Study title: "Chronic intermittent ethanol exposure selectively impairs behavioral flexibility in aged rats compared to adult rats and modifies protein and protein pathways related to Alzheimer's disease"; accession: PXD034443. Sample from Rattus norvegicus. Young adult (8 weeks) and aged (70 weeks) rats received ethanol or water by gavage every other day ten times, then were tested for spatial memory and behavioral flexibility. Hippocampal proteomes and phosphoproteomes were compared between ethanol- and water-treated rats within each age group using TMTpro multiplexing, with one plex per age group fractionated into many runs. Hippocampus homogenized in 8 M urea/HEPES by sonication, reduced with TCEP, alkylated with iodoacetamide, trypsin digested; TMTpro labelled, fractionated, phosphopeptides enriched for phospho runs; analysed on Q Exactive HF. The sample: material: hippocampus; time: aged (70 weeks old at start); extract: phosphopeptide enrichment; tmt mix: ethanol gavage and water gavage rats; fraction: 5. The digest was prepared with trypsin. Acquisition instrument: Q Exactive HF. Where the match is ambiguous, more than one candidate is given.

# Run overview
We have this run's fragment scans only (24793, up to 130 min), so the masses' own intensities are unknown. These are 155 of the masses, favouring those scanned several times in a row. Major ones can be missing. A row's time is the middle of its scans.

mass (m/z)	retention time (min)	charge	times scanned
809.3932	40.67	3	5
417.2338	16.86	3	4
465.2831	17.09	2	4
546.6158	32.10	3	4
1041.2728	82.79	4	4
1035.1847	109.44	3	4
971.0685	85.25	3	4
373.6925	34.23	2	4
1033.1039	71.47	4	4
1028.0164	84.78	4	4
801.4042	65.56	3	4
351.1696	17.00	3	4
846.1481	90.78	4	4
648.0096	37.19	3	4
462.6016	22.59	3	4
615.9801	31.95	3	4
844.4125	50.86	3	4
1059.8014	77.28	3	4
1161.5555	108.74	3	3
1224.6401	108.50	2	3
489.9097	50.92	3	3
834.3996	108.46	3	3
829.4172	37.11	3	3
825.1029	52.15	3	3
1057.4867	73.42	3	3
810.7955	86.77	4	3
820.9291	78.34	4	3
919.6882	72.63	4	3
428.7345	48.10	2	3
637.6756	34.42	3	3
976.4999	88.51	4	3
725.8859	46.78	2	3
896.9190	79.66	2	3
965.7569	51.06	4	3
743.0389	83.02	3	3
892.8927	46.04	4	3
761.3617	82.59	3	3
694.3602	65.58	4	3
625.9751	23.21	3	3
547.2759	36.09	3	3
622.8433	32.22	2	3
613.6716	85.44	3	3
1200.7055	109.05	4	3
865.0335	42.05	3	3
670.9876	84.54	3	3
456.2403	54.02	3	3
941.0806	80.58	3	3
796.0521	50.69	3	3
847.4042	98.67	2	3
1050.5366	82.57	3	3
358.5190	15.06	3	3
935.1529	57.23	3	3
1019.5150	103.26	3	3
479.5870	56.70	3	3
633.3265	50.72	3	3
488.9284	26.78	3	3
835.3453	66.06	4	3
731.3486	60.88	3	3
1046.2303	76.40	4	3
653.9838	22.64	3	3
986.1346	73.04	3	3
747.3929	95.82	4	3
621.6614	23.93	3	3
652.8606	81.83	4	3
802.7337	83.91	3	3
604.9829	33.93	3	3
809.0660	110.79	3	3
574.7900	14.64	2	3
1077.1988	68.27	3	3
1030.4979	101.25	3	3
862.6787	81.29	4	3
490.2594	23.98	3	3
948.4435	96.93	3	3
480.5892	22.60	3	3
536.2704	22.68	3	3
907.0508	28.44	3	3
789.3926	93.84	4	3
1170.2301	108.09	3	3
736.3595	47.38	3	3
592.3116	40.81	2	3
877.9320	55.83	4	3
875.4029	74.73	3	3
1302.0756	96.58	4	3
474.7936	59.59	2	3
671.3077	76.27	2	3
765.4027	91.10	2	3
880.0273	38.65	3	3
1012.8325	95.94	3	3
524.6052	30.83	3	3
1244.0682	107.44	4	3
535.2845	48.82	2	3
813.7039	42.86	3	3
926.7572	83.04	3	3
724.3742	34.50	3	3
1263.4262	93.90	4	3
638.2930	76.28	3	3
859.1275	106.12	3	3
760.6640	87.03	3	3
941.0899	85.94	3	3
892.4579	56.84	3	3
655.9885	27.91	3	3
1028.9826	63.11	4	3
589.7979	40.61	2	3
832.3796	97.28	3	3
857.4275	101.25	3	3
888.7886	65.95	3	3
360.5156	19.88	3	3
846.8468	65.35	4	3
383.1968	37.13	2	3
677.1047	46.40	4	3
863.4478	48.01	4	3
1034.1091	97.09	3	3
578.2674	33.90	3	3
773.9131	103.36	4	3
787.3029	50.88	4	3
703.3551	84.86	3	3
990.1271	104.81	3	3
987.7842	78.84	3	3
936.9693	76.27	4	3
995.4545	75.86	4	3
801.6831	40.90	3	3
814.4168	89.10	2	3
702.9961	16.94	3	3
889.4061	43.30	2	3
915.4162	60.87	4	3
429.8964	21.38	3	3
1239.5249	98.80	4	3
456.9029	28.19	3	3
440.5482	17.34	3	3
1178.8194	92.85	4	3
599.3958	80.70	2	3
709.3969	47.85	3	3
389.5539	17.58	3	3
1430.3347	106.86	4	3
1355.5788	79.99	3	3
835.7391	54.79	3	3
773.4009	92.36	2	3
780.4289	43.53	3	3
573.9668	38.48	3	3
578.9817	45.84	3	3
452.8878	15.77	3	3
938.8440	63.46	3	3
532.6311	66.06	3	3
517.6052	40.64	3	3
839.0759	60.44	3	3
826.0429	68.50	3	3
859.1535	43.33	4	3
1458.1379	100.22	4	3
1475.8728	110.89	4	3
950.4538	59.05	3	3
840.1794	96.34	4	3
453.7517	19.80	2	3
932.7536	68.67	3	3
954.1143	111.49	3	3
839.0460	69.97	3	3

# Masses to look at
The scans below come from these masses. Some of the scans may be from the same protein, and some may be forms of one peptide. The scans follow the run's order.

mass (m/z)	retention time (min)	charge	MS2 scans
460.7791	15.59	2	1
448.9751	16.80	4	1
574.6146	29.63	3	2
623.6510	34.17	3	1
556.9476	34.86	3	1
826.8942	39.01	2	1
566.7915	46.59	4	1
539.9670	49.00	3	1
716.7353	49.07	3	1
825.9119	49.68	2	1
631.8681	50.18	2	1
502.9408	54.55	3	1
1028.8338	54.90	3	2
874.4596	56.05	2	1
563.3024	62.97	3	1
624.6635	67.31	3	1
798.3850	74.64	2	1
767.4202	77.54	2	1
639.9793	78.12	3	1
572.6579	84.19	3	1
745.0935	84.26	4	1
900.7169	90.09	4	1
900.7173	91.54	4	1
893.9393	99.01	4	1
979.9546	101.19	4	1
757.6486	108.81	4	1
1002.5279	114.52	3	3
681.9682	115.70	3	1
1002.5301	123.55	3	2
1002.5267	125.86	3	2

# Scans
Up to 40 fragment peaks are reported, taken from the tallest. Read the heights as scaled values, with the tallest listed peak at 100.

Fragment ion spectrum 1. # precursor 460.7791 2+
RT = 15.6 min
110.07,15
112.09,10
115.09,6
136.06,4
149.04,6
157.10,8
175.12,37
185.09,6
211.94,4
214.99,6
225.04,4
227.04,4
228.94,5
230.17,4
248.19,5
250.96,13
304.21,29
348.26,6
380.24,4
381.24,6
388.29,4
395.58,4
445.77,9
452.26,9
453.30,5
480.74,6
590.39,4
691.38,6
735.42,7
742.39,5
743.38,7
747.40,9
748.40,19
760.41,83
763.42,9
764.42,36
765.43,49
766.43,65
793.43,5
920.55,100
Leading candidate: unidentified

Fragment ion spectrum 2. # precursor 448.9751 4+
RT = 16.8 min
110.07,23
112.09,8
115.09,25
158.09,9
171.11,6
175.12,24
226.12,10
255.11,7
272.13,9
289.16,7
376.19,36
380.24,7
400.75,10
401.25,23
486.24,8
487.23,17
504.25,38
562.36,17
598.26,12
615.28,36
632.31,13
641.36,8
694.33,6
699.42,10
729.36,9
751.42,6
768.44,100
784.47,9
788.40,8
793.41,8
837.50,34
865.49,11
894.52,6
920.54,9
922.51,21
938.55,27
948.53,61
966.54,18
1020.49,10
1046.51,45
Leading candidate: (tmtpro)-TRHS(ph)PTPQQSNR 98%
Annotated peaks: [(110.07, "imm. H"), (112.09, "imm. R-NH3"), (158.09, "y1-NH3"), (175.12, "y1"), (226.12, "int. PQ"), (272.13, "y2-NH3"), (289.16, "y2"), (376.19, "y3"), (486.24, "y4-H2O"), (487.23, "y4-NH3"), (504.25, "y4"), (562.36, "b2"), (615.28, "y5-NH3"), (632.31, "y5"), (699.42, "b3"), (729.36, "y6"), (768.44, "b4-H3PO4"), (865.49, "b5-H3PO4"), (966.54, "b6-H3PO4"), (1046.51, "b6-H2O")]

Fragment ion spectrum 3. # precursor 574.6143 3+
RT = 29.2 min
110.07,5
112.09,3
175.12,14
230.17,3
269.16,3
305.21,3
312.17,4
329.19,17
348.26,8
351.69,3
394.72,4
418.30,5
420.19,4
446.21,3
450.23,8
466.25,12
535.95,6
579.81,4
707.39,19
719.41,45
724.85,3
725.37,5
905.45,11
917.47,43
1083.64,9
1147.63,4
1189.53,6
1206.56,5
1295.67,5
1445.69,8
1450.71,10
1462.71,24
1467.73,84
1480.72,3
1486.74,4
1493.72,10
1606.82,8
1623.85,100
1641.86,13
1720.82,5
Leading candidate: (tmtpro)-LSSDES(ph)PRHPGR 99%
Annotated peaks: [(110.07, "imm. H"), (112.09, "imm. R-NH3"), (175.12, "y1"), (305.21, "tag ion"), (312.17, "y3-NH3"), (329.19, "y3"), (351.69, "y6-NH3++"), (394.72, "y7-H3PO4++"), (418.30, "b1"), (466.25, "y4"), (579.81, "b8-H3PO4++"), (707.39, "b4"), (719.41, "y6"), (725.37, "b11-H3PO4++"), (905.45, "b6-H3PO4"), (917.47, "y8-H3PO4"), (1206.56, "y11-H3PO4"), (1295.67, "b9-H3PO4")]

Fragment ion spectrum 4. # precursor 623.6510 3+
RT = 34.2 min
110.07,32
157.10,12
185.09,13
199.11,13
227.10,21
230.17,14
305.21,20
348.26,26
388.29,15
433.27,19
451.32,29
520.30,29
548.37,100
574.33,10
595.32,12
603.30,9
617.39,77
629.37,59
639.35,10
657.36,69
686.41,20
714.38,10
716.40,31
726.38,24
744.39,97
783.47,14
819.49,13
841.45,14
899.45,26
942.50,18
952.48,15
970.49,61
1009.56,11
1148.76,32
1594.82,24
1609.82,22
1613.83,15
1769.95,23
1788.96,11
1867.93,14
Leading candidate: (tmtpro)-QSHSPQ(deam)PS(ph)SPK(tmtpro) 85%
Annotated peaks: [(110.07, "imm. H"), (157.10, "int. SP-CO"), (185.09, "int. SP"), (199.11, "int. PQ(deam)-CO"), (227.10, "int. PQ(deam)"), (305.21, "tag ion"), (433.27, "b1"), (451.32, "y1"), (520.30, "b2"), (548.37, "y2"), (617.39, "y3-H2O"), (629.37, "a3"), (639.35, "b3-H2O"), (657.36, "b3"), (716.40, "a4"), (726.38, "b4-H2O"), (744.39, "b4"), (841.45, "b5"), (899.45, "y5"), (942.50, "a6"), (952.48, "b6-H2O"), (970.49, "b6")]

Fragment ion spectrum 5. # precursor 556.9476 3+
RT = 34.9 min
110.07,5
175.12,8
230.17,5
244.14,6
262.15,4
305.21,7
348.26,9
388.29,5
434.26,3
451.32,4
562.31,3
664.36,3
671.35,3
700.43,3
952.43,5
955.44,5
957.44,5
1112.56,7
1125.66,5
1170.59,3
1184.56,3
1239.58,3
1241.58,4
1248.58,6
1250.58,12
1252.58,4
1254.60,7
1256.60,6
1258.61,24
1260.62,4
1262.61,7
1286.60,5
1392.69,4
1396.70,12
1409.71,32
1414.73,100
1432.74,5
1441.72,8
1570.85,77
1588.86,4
Leading candidate: (tmtpro)-EQMK(tmtpro)SDS(ph)R 75%; or (tmtpro)-EQMK(tmtpro)S(ph)DSR 15%
The site of the modification is ambiguous.
Annotated peaks, taking the likeliest candidate: [(175.12, "y1"), (244.14, "y2-H3PO4"), (305.21, "tag ion"), (434.26, "b1"), (562.31, "b2"), (664.36, "b6++"), (1125.66, "b4")]

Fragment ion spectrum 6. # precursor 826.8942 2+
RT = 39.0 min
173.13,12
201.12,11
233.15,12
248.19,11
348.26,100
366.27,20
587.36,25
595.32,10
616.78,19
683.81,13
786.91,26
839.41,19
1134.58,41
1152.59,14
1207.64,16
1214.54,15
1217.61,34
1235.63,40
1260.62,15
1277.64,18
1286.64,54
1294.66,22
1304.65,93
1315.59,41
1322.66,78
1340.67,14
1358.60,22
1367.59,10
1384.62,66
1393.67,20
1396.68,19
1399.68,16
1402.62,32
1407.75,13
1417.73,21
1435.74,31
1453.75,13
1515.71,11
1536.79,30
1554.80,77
Leading candidate: (tmtpro)-RGSATSS(ph)SNTSLT 25%; or (tmtpro)-RGS(ph)ATSSSNTSLT 20%; or (tmtpro)-RGSATS(ph)SSNTSLT 20%; or (tmtpro)-RGSATSSS(ph)NTSLT 15%
The site of the modification is ambiguous.
Annotated peaks, taking the likeliest candidate: [(233.15, "y2"), (587.36, "b3-H2O"), (616.78, "b9++"), (1134.58, "b9-H3PO4"), (1214.54, "b9-H2O"), (1235.63, "b10-H3PO4"), (1315.59, "b10-H2O"), (1322.66, "b11-H3PO4"), (1402.62, "b11-H2O"), (1435.74, "b12-H3PO4"), (1515.71, "b12-H2O")]

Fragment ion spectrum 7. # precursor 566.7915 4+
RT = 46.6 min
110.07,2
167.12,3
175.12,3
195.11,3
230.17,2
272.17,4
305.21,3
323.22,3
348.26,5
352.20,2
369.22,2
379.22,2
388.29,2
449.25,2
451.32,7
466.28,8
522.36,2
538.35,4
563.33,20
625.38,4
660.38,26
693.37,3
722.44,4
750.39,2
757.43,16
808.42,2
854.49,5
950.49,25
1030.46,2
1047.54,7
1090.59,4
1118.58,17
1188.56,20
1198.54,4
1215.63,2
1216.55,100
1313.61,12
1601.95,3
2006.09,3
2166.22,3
Leading candidate: (tmtpro)-RRS(ph)PS(ph)PAPPPPPPPPPR 99%
Annotated peaks: [(167.12, "int. PP-CO"), (175.12, "y1"), (195.11, "int. PP"), (272.17, "y2"), (305.21, "tag ion"), (352.20, "y3-NH3"), (369.22, "y3"), (379.22, "y7++"), (449.25, "y4-NH3"), (466.28, "y4"), (563.33, "y5"), (660.38, "y6"), (757.43, "y7"), (854.49, "y8"), (950.49, "b5-H3PO4"), (1030.46, "b5-H2O"), (1047.54, "b6-H3PO4"), (1118.58, "b7-H3PO4"), (1188.56, "a7"), (1198.54, "b7-H2O"), (1215.63, "b8-H3PO4"), (1216.55, "b7"), (1313.61, "b8")]

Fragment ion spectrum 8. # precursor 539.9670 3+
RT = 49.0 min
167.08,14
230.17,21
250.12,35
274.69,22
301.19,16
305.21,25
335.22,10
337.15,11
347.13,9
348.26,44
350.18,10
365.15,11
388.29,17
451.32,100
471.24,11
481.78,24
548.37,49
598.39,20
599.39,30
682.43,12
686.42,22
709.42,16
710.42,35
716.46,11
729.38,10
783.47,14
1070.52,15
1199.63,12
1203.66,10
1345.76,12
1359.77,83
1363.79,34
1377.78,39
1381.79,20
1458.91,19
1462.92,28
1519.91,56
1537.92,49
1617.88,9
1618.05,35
Leading candidate: unknown

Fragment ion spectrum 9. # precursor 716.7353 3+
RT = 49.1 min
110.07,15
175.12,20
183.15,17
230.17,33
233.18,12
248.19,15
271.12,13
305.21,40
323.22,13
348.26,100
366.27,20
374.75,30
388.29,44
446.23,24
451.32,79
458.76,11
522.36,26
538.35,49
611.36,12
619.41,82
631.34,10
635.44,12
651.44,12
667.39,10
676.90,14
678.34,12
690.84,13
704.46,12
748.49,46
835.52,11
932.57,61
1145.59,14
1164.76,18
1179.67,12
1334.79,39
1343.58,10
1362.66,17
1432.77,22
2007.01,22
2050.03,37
Leading candidate: K(tmtpro)PGNNEGSGAPSPLSK(tmtpro) 65%; or (tmtpro)-KPGNNEGSGAPSPLSK(tmtpro) 20%
The site of the modification is ambiguous.
Annotated peaks, taking the likeliest candidate: [(305.21, "tag ion"), (374.75, "y4++"), (451.32, "y1"), (538.35, "y2"), (651.44, "y3"), (748.49, "y4"), (835.52, "y5"), (932.57, "y6"), (1145.59, "b9")]

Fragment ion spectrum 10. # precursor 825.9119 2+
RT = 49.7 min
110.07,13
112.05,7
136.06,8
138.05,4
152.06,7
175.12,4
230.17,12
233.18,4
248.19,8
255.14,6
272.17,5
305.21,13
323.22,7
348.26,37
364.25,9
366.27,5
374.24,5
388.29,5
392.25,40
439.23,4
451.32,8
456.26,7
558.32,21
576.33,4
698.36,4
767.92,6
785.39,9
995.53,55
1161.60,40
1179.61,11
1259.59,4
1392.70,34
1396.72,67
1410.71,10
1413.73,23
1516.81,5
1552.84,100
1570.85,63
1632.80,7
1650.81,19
Leading candidate: (tmtpro)-SPS(ph)PISNQPSPR 98%
Annotated peaks: [(175.12, "y1"), (255.14, "y2-NH3"), (272.17, "y2"), (305.21, "tag ion"), (364.25, "a1"), (392.25, "b1"), (439.23, "y4-NH3"), (456.26, "y4"), (558.32, "b3-H3PO4"), (698.36, "y6"), (785.39, "y7"), (995.53, "y9"), (1161.60, "y11-H3PO4"), (1259.59, "y11"), (1650.81, "p")]

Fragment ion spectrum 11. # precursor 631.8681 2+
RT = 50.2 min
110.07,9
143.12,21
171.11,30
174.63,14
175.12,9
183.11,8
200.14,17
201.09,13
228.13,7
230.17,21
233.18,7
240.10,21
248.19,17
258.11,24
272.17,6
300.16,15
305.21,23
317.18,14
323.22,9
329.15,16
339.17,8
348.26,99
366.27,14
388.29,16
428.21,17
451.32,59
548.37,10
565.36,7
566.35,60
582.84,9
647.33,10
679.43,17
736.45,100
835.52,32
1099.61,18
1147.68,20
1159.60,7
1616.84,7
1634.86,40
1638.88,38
Leading candidate: VAEQVGIDK(tmtpro) 99%
Annotated peaks: [(143.12, "a2"), (171.11, "b2"), (300.16, "b3"), (305.21, "tag ion"), (329.15, "int. AEQ"), (428.21, "b4"), (451.32, "y1"), (566.35, "y2"), (679.43, "y3"), (736.45, "y4"), (835.52, "y5")]

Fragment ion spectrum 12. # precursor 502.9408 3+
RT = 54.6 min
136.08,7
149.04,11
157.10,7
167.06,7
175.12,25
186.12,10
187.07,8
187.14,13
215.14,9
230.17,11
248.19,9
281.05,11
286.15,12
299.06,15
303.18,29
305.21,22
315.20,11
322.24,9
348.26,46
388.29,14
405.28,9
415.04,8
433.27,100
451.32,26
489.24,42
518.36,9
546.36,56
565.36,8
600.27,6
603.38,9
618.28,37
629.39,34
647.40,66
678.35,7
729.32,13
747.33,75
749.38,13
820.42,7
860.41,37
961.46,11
Leading candidate: (tmtpro)-QITIEEGEQR 99%
Annotated peaks: [(175.12, "y1"), (187.07, "int. EG"), (187.14, "int. IT-CO"), (215.14, "int. IT"), (286.15, "y2-NH3"), (303.18, "y2"), (305.21, "tag ion"), (405.28, "a1"), (433.27, "b1"), (489.24, "y4"), (518.36, "a2"), (546.36, "b2"), (600.27, "y5-H2O"), (618.28, "y5"), (629.39, "b3-H2O"), (647.40, "b3"), (729.32, "y6-H2O"), (747.33, "y6"), (860.41, "y7"), (961.46, "y8")]

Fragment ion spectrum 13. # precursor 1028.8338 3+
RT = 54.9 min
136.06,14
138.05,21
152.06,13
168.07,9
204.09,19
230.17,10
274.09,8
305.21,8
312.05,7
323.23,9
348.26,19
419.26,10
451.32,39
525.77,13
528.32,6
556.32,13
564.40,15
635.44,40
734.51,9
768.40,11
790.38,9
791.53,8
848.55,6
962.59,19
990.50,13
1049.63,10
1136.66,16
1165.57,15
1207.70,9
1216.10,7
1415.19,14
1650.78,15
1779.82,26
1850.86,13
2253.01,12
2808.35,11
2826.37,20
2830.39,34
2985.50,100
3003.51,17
Leading candidate: (tmtpro)-NHPDRGS(ph)DTSPEAEASSGGGGVALK(tmtpro) 90%; or (tmtpro)-NHPDRGSDTS(ph)PEAEASSGGGGVALK(tmtpro) 5%
The site of the modification is ambiguous.
Annotated peaks, taking the likeliest candidate: [(305.21, "tag ion"), (419.26, "b1"), (451.32, "y1"), (525.77, "b7-H3PO4++"), (528.32, "a2"), (556.32, "b2"), (564.40, "y2"), (635.44, "y3"), (734.51, "y4"), (768.40, "b4"), (790.38, "b12-H3PO4++"), (791.53, "y5"), (848.55, "y6"), (962.59, "y8"), (1049.63, "y9"), (1136.66, "y10"), (1165.57, "b8-H3PO4"), (1207.70, "y11"), (1216.10, "y23-H3PO4++"), (1650.78, "b13-H3PO4"), (1779.82, "b14-H3PO4"), (1850.86, "b15-H3PO4"), (2253.01, "b21-H3PO4")]

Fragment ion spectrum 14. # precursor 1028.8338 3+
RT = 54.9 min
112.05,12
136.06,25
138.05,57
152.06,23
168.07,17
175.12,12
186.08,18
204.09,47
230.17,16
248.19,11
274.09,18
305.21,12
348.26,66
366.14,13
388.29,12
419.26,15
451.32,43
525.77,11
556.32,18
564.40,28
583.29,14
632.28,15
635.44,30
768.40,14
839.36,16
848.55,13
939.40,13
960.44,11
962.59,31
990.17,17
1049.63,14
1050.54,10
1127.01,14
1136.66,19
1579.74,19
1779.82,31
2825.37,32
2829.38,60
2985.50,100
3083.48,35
The same precursor as scan 13 and at about the same time. Shared peaks include that scan's b4, y1, y2, y3, y6, y8, y9 and y10.
Leading candidate: (tmtpro)-NHPDRGS(ph)DTSPEAEASSGGGGVALK(tmtpro) 99%
Annotated peaks: [(305.21, "tag ion"), (419.26, "b1"), (451.32, "y1"), (525.77, "b7-H3PO4++"), (556.32, "b2"), (564.40, "y2"), (583.29, "b8-H3PO4++"), (632.28, "b8++"), (635.44, "y3"), (768.40, "b4"), (839.36, "b12++"), (848.55, "y6"), (939.40, "b14++"), (962.59, "y8"), (1049.63, "y9"), (1050.54, "b7-H3PO4"), (1127.01, "b21-H3PO4++"), (1136.66, "y10"), (1579.74, "b12-H3PO4"), (1779.82, "b14-H3PO4")]

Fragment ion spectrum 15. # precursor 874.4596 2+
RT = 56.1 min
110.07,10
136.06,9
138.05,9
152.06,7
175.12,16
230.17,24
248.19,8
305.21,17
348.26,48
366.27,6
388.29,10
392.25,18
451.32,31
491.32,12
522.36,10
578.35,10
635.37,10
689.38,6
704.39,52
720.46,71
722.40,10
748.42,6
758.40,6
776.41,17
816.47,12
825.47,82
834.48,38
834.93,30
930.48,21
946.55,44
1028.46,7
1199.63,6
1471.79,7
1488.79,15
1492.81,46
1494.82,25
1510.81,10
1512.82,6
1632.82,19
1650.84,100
Leading candidate: (tmtpro)-SVSGS(ph)PEPTAK(tmtpro) 99%
Annotated peaks: [(305.21, "tag ion"), (392.25, "b1"), (451.32, "y1"), (491.32, "b2"), (522.36, "y2"), (578.35, "b3"), (635.37, "b4"), (704.39, "b5-H3PO4"), (720.46, "y4"), (825.47, "p-H3PO4++"), (930.48, "b7-H3PO4"), (946.55, "y6"), (1028.46, "b7"), (1199.63, "b10-H3PO4")]

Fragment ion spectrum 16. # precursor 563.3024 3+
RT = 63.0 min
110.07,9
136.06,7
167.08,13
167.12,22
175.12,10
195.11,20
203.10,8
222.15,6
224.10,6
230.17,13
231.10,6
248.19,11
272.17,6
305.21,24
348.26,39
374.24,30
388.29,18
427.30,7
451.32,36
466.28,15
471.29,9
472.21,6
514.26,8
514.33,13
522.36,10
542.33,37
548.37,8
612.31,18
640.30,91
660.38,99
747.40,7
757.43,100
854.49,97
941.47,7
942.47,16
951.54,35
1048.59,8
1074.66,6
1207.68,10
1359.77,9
Compared with scan 7, this peptide measures about 576.25 Da lighter. Recurring here: scan 7's y1, y2, y4, y6, y7 and y8. Moved by the same mass: scan 7's b7 to 640.30 (b3 here).
Leading candidate: (tmtpro)-S(ph)PAPPPPPPPPPR 99%
Annotated peaks: [(167.12, "int. PP-CO"), (175.12, "y1"), (195.11, "int. PP"), (272.17, "y2"), (305.21, "tag ion"), (466.28, "y4"), (471.29, "b2-H3PO4"), (472.21, "b1"), (542.33, "b3-H3PO4"), (612.31, "a3"), (640.30, "b3"), (660.38, "y6"), (757.43, "y7"), (854.49, "y8"), (951.54, "y9"), (1048.59, "y10")]

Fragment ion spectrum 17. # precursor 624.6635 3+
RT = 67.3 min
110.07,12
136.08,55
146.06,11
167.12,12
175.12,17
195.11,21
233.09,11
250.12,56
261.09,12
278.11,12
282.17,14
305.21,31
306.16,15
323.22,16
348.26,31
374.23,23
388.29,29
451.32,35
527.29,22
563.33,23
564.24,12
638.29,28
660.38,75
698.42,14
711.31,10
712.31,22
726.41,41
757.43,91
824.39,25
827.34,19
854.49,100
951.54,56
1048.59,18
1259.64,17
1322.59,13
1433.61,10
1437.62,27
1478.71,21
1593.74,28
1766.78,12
Compared with scan 16, this peptide measures about 184.08 Da heavier. Shared peaks include that scan's y1, y6, y7, y8, y9 and y10. Moved by the same mass: that scan's b3 to 824.39 (b5 here).
Leading candidate: (tmtpro)-S(ph)PSPAPPPPPPPPPR 95%
Annotated peaks: [(167.12, "int. PP-CO"), (175.12, "y1"), (195.11, "int. PP"), (282.17, "y5++"), (305.21, "tag ion"), (563.33, "y5"), (638.29, "b3-H2O"), (660.38, "y6"), (726.41, "b5-H3PO4"), (757.43, "y7"), (824.39, "b5"), (854.49, "y8"), (951.54, "y9"), (1048.59, "y10")]

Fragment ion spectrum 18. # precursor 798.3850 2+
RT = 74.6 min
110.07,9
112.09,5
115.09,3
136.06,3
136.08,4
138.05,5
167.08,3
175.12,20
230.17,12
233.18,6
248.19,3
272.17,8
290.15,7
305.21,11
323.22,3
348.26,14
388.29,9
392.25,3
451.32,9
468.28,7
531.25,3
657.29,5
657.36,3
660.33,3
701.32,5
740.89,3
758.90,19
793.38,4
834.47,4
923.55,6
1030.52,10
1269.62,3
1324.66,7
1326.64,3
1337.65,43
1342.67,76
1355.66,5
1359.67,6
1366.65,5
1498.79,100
Leading candidate: (tmtpro)-YSTIS(ph)LQEDR 35%; or (tmtpro)-YS(ph)TISLQEDR 20%; or (tmtpro)-YST(ph)ISLQEDR 15%
The site of the modification is ambiguous.
Annotated peaks, taking the likeliest candidate: [(112.09, "imm. R-NH3"), (136.08, "imm. Y"), (175.12, "y1"), (290.15, "y2"), (305.21, "tag ion"), (468.28, "b1"), (660.33, "y5"), (1030.52, "y9-H3PO4")]

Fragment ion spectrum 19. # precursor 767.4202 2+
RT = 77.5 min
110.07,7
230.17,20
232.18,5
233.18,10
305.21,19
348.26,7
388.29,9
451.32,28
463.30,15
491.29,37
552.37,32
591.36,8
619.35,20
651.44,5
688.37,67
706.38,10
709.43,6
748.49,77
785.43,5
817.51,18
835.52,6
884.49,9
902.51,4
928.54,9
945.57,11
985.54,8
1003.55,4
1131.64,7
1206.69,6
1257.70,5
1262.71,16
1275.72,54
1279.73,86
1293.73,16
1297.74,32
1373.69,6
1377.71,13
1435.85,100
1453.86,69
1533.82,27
Leading candidate: (tmtpro)-WQS(ph)PVTK(tmtpro) 99%
Annotated peaks: [(305.21, "tag ion"), (451.32, "y1"), (463.30, "a1"), (491.29, "b1"), (552.37, "y2"), (591.36, "a2"), (619.35, "b2"), (651.44, "y3"), (688.37, "b3-H3PO4"), (748.49, "y4"), (785.43, "b4-H3PO4"), (817.51, "y5-H3PO4"), (884.49, "b5-H3PO4"), (945.57, "y6-H3PO4"), (985.54, "b6-H3PO4")]

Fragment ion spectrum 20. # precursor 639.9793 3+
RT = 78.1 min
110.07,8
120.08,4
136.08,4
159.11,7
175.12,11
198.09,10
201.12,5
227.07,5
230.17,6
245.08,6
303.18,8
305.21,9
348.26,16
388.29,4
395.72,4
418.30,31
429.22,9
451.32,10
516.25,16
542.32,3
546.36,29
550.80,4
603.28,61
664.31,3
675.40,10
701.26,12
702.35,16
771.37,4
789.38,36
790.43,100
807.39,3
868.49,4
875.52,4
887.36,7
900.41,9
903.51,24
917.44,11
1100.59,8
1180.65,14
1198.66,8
Leading candidate: (tmtpro)-LQEDLQSVSSGS(ph)QR 90%; or (tmtpro)-LQEDLQSVSS(ph)GSQR 5%
The site of the modification is ambiguous.
Annotated peaks, taking the likeliest candidate: [(175.12, "y1"), (227.07, "int. ED-H2O"), (245.08, "int. ED"), (303.18, "y2"), (305.21, "tag ion"), (418.30, "b1"), (429.22, "y4-H3PO4"), (516.25, "y5-H3PO4"), (546.36, "b2"), (603.28, "y6-H3PO4"), (675.40, "b3"), (701.26, "y6"), (702.35, "y7-H3PO4"), (789.38, "y8-H3PO4"), (790.43, "b4"), (875.52, "a5"), (887.36, "y8"), (903.51, "b5"), (917.44, "y9-H3PO4"), (1100.59, "b7-H2O")]

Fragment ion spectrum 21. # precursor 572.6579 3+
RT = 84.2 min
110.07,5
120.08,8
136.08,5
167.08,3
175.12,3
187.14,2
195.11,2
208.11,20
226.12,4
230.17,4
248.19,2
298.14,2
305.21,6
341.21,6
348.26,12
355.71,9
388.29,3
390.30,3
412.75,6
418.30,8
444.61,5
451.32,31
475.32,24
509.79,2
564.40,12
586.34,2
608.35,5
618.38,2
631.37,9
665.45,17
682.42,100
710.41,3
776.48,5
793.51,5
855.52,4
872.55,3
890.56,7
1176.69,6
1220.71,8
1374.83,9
Leading candidate: (tmtpro)-LGSS(ph)PPQTLK(tmtpro) 85%; or (tmtpro)-LGS(ph)SPPQTLK(tmtpro) 10%
The site of the modification is ambiguous.
Annotated peaks, taking the likeliest candidate: [(305.21, "tag ion"), (390.30, "a1"), (418.30, "b1"), (451.32, "y1"), (475.32, "b2"), (564.40, "y2"), (631.37, "b4-H3PO4"), (665.45, "y3"), (776.48, "y4-NH3"), (793.51, "y4"), (872.55, "y5-H2O"), (890.56, "y5")]

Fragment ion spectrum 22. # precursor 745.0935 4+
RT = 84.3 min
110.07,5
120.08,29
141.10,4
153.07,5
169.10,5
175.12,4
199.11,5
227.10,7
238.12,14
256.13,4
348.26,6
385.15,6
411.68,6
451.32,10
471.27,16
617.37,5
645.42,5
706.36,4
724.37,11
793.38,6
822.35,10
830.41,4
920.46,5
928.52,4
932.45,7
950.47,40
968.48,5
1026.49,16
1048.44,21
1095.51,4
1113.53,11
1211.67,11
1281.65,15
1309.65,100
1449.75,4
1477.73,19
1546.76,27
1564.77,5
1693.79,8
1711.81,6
Leading candidate: (tmtpro)-SRS(ph)PVDSPVPASM(ox)FAPEPSS(ph)PGAAR 70%; or (tmtpro)-SRS(ph)PVDSPVPASM(ox)FAPEPS(ph)SPGAAR 10%; or (tmtpro)-S(ph)RSPVDSPVPASM(ox)FAPEPSS(ph)PGAAR 5%
The site of the modification is ambiguous.
Annotated peaks, taking the likeliest candidate: [(120.08, "imm. F"), (141.10, "int. PA-CO"), (169.10, "int. PA"), (175.12, "y1"), (199.11, "int. PE-CO"), (227.10, "int. PE"), (238.12, "int. PAS-H2O"), (256.13, "int. PAS"), (411.68, "y8++"), (471.27, "y5"), (617.37, "b3-H3PO4"), (724.37, "y8-H3PO4"), (822.35, "y8"), (928.52, "b6-H3PO4"), (950.47, "y10-H3PO4"), (1026.49, "b6"), (1048.44, "y10"), (1095.51, "b7-H2O"), (1113.53, "b7"), (1211.67, "b9-H3PO4"), (1281.65, "a9"), (1309.65, "b9"), (1449.75, "a11"), (1477.73, "b11"), (1546.76, "b12-H2O"), (1564.77, "b12"), (1693.79, "b13-H2O"), (1711.81, "b13")]

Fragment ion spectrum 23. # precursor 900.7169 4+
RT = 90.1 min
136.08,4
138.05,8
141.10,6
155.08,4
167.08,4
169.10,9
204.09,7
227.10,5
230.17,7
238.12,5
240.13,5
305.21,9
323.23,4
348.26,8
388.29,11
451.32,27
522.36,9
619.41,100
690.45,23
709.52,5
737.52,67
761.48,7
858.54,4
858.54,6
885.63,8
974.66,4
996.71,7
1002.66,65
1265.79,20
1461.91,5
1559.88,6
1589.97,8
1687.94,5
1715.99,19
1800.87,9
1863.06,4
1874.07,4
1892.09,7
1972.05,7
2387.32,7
Leading candidate: (tmtpro)-K(tmtpro)PPAPPS(ph)PVQSQSPSTNWS(ph)PAAPAK(tmtpro) 40%; or (tmtpro)-K(tmtpro)PPAPPS(ph)PVQSQS(ph)PSTNWSPAAPAK(tmtpro) 25%; or (tmtpro)-K(tmtpro)PPAPPS(ph)PVQSQSPS(ph)TNWSPAAPAK(tmtpro) 10%; or (tmtpro)-K(tmtpro)PPAPPS(ph)PVQS(ph)QSPSTNWSPAAPAK(tmtpro) 10%
The site of the modification is ambiguous.
Annotated peaks, taking the likeliest candidate: [(141.10, "int. PA-CO"), (169.10, "int. PA"), (240.13, "int. PAA"), (305.21, "tag ion"), (451.32, "y1"), (522.36, "y2"), (619.41, "y3"), (690.45, "y4"), (709.52, "a1"), (737.52, "b1"), (761.48, "y5"), (858.54, "y6"), (974.66, "a4"), (1002.66, "b4"), (1265.79, "b7-H3PO4"), (1461.91, "b9-H3PO4"), (1559.88, "b9"), (1589.97, "b10-H3PO4"), (1687.94, "b10"), (1892.09, "b13-H3PO4"), (1972.05, "b13-H2O")]

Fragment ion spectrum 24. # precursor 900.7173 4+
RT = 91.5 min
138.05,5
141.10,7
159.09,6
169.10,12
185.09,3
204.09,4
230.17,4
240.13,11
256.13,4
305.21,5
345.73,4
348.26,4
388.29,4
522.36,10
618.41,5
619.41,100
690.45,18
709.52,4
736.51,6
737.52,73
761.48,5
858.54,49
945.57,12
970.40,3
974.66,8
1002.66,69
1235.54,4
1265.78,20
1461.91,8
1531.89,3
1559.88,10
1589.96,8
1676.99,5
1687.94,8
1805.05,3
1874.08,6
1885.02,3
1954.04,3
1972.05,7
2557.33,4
Leading candidate: (tmtpro)-K(tmtpro)PPAPPS(ph)PVQSQS(ph)PSTNWSPAAPAK(tmtpro) 90%
Annotated peaks: [(141.10, "int. PA-CO"), (159.09, "imm. W"), (169.10, "int. PA"), (185.09, "int. PS"), (240.13, "int. PAA"), (256.13, "int. SPA"), (305.21, "tag ion"), (345.73, "y4++"), (522.36, "y2"), (619.41, "y3"), (690.45, "y4"), (709.52, "a1"), (737.52, "b1"), (761.48, "y5"), (858.54, "y6"), (945.57, "y7"), (974.66, "a4"), (1002.66, "b4"), (1265.78, "b7-H3PO4"), (1461.91, "b9-H3PO4"), (1531.89, "a9"), (1559.88, "b9"), (1589.96, "b10-H3PO4"), (1676.99, "b11-H3PO4"), (1687.94, "b10"), (1805.05, "b12-H3PO4"), (1885.02, "b12-H2O"), (1972.05, "b13-H3PO4"), (2557.33, "b18-H3PO4")]

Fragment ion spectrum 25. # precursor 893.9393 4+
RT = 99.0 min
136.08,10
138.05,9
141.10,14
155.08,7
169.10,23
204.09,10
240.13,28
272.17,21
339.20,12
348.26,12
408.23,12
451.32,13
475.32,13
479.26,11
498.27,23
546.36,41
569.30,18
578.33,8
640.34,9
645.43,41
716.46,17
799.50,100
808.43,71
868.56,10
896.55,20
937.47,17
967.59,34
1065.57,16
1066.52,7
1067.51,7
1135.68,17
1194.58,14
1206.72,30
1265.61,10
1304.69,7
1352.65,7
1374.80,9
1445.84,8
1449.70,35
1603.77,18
Leading candidate: (tmtpro)-AVAVAT(ph)PAPAAPAAVSAAAT(ph)PSAQEEPAAAPEPR 80%; or (tmtpro)-AVAVAT(ph)PAPAAPAAVS(ph)AAATPSAQEEPAAAPEPR 20%
The site of the modification is ambiguous.
Annotated peaks, taking the likeliest candidate: [(141.10, "int. PA-CO"), (169.10, "int. PA"), (240.13, "int. APA"), (272.17, "y2"), (339.20, "int. PAAV"), (348.26, "a1"), (408.23, "int. PAPAA"), (475.32, "b2"), (479.26, "int. PAAPAA"), (498.27, "y4"), (546.36, "b3"), (569.30, "y5"), (640.34, "y6"), (645.43, "b4"), (716.46, "b5"), (799.50, "b6-H3PO4"), (808.43, "y8"), (896.55, "b7-H3PO4"), (937.47, "y9"), (967.59, "b8-H3PO4"), (1065.57, "b8"), (1066.52, "y10"), (1135.68, "b10-H3PO4"), (1194.58, "y11"), (1206.72, "b11-H3PO4"), (1265.61, "y12"), (1304.69, "b11"), (1352.65, "y13"), (1374.80, "b13-H3PO4"), (1445.84, "b14-H3PO4"), (1449.70, "y14"), (1603.77, "y16-H3PO4")]

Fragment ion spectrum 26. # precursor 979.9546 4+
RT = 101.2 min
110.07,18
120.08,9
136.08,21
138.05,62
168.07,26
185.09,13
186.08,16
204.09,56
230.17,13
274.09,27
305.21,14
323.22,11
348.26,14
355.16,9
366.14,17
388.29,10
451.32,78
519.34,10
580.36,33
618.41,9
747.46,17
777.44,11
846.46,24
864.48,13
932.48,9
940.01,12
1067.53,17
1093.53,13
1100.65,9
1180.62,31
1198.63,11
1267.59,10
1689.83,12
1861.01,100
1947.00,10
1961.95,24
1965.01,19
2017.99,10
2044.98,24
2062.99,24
Leading candidate: (tmtpro)-RWS(ph)LASLPSSGYGTNTPSSTVSSSC(cam)SS(ph)QEK(tmtpro) 55%; or (tmtpro)-RWS(ph)LASLPSSGYGTNTPSSTVSSSC(cam)S(ph)SQEK(tmtpro) 10%; or (tmtpro)-RWSLAS(ph)LPSSGYGTNTPSSTVSSSC(cam)SS(ph)QEK(tmtpro) 10%
The site of the modification is ambiguous.
Annotated peaks, taking the likeliest candidate: [(136.08, "imm. Y"), (305.21, "tag ion"), (451.32, "y1"), (580.36, "y2"), (777.44, "y4-H3PO4"), (864.48, "y5-H3PO4"), (932.48, "b15-H3PO4++"), (1067.53, "b6-H2O"), (1100.65, "b7-H3PO4"), (1180.62, "b7-H2O"), (1198.63, "b7"), (1689.83, "b12"), (1961.95, "b15"), (1965.01, "b16-H3PO4"), (2044.98, "b16-H2O"), (2062.99, "b16")]

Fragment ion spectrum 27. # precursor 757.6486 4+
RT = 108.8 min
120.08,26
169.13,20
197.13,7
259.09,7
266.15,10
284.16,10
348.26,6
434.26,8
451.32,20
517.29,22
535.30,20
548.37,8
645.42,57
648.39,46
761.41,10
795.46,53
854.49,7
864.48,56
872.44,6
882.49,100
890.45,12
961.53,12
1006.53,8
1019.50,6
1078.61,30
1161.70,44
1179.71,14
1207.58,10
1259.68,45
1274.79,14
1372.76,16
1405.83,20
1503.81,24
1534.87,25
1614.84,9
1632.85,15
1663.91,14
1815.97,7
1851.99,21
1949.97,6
Leading candidate: (tmtpro)-ETLFSPVSTEEMLPRPPS(ph)PPK(tmtpro) 99%
Annotated peaks: [(120.08, "imm. F"), (169.13, "int. PV-CO"), (197.13, "int. PV"), (259.09, "int. EE"), (266.15, "int. SPV-H2O"), (284.16, "int. SPV"), (434.26, "b1"), (451.32, "y1"), (535.30, "b2"), (548.37, "y2"), (645.42, "y3"), (648.39, "b3"), (795.46, "b4"), (854.49, "a5"), (864.48, "b5-H2O"), (872.44, "y12-H2O++"), (882.49, "b5"), (961.53, "b6-H2O"), (1006.53, "y6"), (1078.61, "b7"), (1161.70, "y8-H3PO4"), (1259.68, "y8"), (1274.79, "y9-H3PO4"), (1372.76, "y9"), (1405.83, "y10-H3PO4"), (1503.81, "y10"), (1534.87, "y11-H3PO4"), (1614.84, "y11-H2O"), (1632.85, "y11"), (1663.91, "y12-H3PO4"), (1851.99, "y14-H3PO4"), (1949.97, "y14")]

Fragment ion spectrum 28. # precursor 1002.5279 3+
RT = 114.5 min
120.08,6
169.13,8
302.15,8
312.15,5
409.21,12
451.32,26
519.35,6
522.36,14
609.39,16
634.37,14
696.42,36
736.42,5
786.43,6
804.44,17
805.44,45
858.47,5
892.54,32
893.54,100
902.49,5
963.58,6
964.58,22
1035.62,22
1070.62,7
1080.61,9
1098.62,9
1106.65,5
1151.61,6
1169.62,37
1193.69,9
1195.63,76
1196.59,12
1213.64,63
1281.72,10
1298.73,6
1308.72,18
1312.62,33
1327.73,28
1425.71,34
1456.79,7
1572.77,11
Leading candidate: (tmtpro)-TIDTS(ph)PPVDIFATASAAAPVSSAK(tmtpro) 75%; or (tmtpro)-TIDT(ph)SPPVDIFATASAAAPVSSAK(tmtpro) 15%
The site of the modification is ambiguous.
Annotated peaks, taking the likeliest candidate: [(120.08, "imm. F"), (409.21, "int. PPVD"), (451.32, "y1"), (519.35, "b2"), (522.36, "y2"), (609.39, "y3"), (634.37, "b3"), (696.42, "y4"), (804.44, "b5-H3PO4"), (892.54, "y6"), (963.58, "y7")]

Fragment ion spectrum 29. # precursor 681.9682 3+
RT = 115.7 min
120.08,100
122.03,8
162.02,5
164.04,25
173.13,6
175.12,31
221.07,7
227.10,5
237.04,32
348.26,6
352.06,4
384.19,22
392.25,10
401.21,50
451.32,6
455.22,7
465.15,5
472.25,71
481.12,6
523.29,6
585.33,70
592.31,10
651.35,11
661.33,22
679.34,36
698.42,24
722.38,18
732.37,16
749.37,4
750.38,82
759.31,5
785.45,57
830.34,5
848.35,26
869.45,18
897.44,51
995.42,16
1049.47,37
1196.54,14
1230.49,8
Leading candidate: no reliable match

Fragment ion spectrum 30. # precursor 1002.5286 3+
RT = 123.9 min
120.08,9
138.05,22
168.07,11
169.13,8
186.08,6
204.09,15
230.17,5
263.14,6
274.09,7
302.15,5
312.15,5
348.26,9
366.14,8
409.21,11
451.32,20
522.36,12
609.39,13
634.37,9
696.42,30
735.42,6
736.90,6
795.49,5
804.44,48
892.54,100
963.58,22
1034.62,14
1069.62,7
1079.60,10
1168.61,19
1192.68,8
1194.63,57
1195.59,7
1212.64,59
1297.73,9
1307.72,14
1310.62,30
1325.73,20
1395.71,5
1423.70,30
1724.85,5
Leading candidate: (tmtpro)-TIDTS(ph)PPVDIFATASAAAPVSSAK(tmtpro) 98%
Annotated peaks: [(120.08, "imm. F"), (312.15, "int. PVD"), (409.21, "int. PPVD"), (451.32, "y1"), (522.36, "y2"), (609.39, "y3"), (634.37, "b3"), (696.42, "y4"), (735.42, "b4"), (795.49, "y5"), (804.44, "b5-H3PO4"), (892.54, "y6"), (963.58, "y7"), (1034.62, "y8"), (1192.68, "y10"), (1195.59, "b8"), (1212.64, "b9-H3PO4"), (1310.62, "b9"), (1325.73, "b10-H3PO4"), (1395.71, "a10"), (1423.70, "b10"), (1724.85, "b13-H2O")]

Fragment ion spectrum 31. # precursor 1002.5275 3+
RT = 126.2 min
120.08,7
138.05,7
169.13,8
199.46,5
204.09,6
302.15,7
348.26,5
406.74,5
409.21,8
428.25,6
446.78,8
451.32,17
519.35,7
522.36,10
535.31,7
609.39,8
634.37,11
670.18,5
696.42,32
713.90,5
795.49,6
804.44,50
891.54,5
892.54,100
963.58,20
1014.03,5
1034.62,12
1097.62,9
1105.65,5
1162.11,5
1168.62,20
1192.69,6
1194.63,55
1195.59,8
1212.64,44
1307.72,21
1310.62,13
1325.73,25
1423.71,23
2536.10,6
The same precursor as scan 30, but 2 min later. The peaks in common include that scan's y2, y3, y4, y5, y6, y7, y8 and y10.
Leading candidate: (tmtpro)-TIDTS(ph)PPVDIFATASAAAPVSSAK(tmtpro) 80%; or (tmtpro)-TIDT(ph)SPPVDIFATASAAAPVSSAK(tmtpro) 20%
The site of the modification is ambiguous.
Annotated peaks, taking the likeliest candidate: [(120.08, "imm. F"), (409.21, "int. PPVD"), (446.78, "y6++"), (451.32, "y1"), (519.35, "b2"), (522.36, "y2"), (609.39, "y3"), (634.37, "b3"), (696.42, "y4"), (795.49, "y5"), (804.44, "b5-H3PO4"), (892.54, "y6"), (963.58, "y7"), (1034.62, "y8"), (1097.62, "b8-H3PO4"), (1105.65, "y9"), (1192.69, "y10"), (1195.59, "b8"), (1212.64, "b9-H3PO4"), (1310.62, "b9"), (1325.73, "b10-H3PO4"), (1423.71, "b10")]

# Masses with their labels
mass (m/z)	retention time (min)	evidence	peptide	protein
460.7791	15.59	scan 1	no label	-
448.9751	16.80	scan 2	(tmtpro)-TRHS(ph)PTPQQSNR	Srrm1
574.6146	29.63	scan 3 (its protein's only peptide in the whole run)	(tmtpro)-LSSDES(ph)PRHPGR	Rusc2 (rests on one peptide)
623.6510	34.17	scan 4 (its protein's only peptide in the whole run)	(tmtpro)-QSHSPQ(deam)PS(ph)SPK(tmtpro)	Jph1 (rests on one peptide)
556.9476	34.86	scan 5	(tmtpro)-EQMK(tmtpro)SDS(ph)R (site uncertain)	Nars1
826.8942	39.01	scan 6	(tmtpro)-RGSATSS(ph)SNTSLT (only a guess)	Fsd1, if the peptide is right
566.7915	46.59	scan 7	(tmtpro)-RRS(ph)PS(ph)PAPPPPPPPPPR	Srrm1
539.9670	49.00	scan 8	no label	-
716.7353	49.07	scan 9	K(tmtpro)PGNNEGSGAPSPLSK(tmtpro) (site uncertain)	Snap91
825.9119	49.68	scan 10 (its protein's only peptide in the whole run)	(tmtpro)-SPS(ph)PISNQPSPR	Tab3 (rests on one peptide)
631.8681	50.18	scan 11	VAEQVGIDK(tmtpro)	a variant or close relative of Snap91
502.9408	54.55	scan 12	(tmtpro)-QITIEEGEQR	Rab6b
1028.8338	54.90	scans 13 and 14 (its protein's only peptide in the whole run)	(tmtpro)-NHPDRGS(ph)DTSPEAEASSGGGGVALK(tmtpro)	Slc7a8 (rests on one peptide)
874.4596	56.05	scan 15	(tmtpro)-SVSGS(ph)PEPTAK(tmtpro)	Srrm1
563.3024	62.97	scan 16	(tmtpro)-S(ph)PAPPPPPPPPPR	Srrm1
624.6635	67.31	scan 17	(tmtpro)-S(ph)PSPAPPPPPPPPPR	Srrm1
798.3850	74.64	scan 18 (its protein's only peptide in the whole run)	(tmtpro)-YSTIS(ph)LQEDR (only a guess)	Hycc2, if the peptide is right (rests on one peptide)
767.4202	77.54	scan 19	(tmtpro)-WQS(ph)PVTK(tmtpro)	Srrm1
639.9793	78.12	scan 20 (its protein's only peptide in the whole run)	(tmtpro)-LQEDLQSVSSGS(ph)QR (site uncertain)	Dgki (rests on one peptide)
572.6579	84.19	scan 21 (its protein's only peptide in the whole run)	(tmtpro)-LGSS(ph)PPQTLK(tmtpro) (site uncertain)	Xrcc4 (rests on one peptide)
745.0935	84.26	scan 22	(tmtpro)-SRS(ph)PVDSPVPASM(ox)FAPEPSS(ph)PGAAR (site uncertain)	Gtpbp1
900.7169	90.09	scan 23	(tmtpro)-K(tmtpro)PPAPPS(ph)PVQSQSPSTNWS(ph)PAAPAK(tmtpro) (site uncertain)	Srrm1
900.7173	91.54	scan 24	(tmtpro)-K(tmtpro)PPAPPS(ph)PVQSQS(ph)PSTNWSPAAPAK(tmtpro)	Srrm1
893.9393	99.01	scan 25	(tmtpro)-AVAVAT(ph)PAPAAPAAVSAAAT(ph)PSAQEEPAAAPEPR (site uncertain)	Srrm1
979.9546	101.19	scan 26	(tmtpro)-RWS(ph)LASLPSSGYGTNTPSSTVSSSC(cam)SS(ph)QEK(tmtpro) (uncertain)	Mast4, if the peptide is right
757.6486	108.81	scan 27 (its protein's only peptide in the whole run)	(tmtpro)-ETLFSPVSTEEMLPRPPS(ph)PPK(tmtpro)	Slc15a2 (rests on one peptide)
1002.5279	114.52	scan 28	(tmtpro)-TIDTS(ph)PPVDIFATASAAAPVSSAK(tmtpro) (site uncertain)	Snap91
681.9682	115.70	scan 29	no label	-
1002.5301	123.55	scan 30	(tmtpro)-TIDTS(ph)PPVDIFATASAAAPVSSAK(tmtpro)	Snap91
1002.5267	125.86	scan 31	(tmtpro)-TIDTS(ph)PPVDIFATASAAAPVSSAK(tmtpro) (site uncertain)	Snap91

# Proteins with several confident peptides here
- Scans 2, 7, 15, 16, 17, 19, 23, 24 and 25: 8 peptides of Serine and arginine repetitive matrix 1 (Srrm1, F7FND9). These scans cover residues 409-420, 548-554, 570-586, 769-804 and 853-886 of its 922 residues.
- Scans 9, 11, 28, 30 and 31: 3 peptides of Clathrin coat assembly protein AP180 (Snap91, Q05140) or of its close relatives.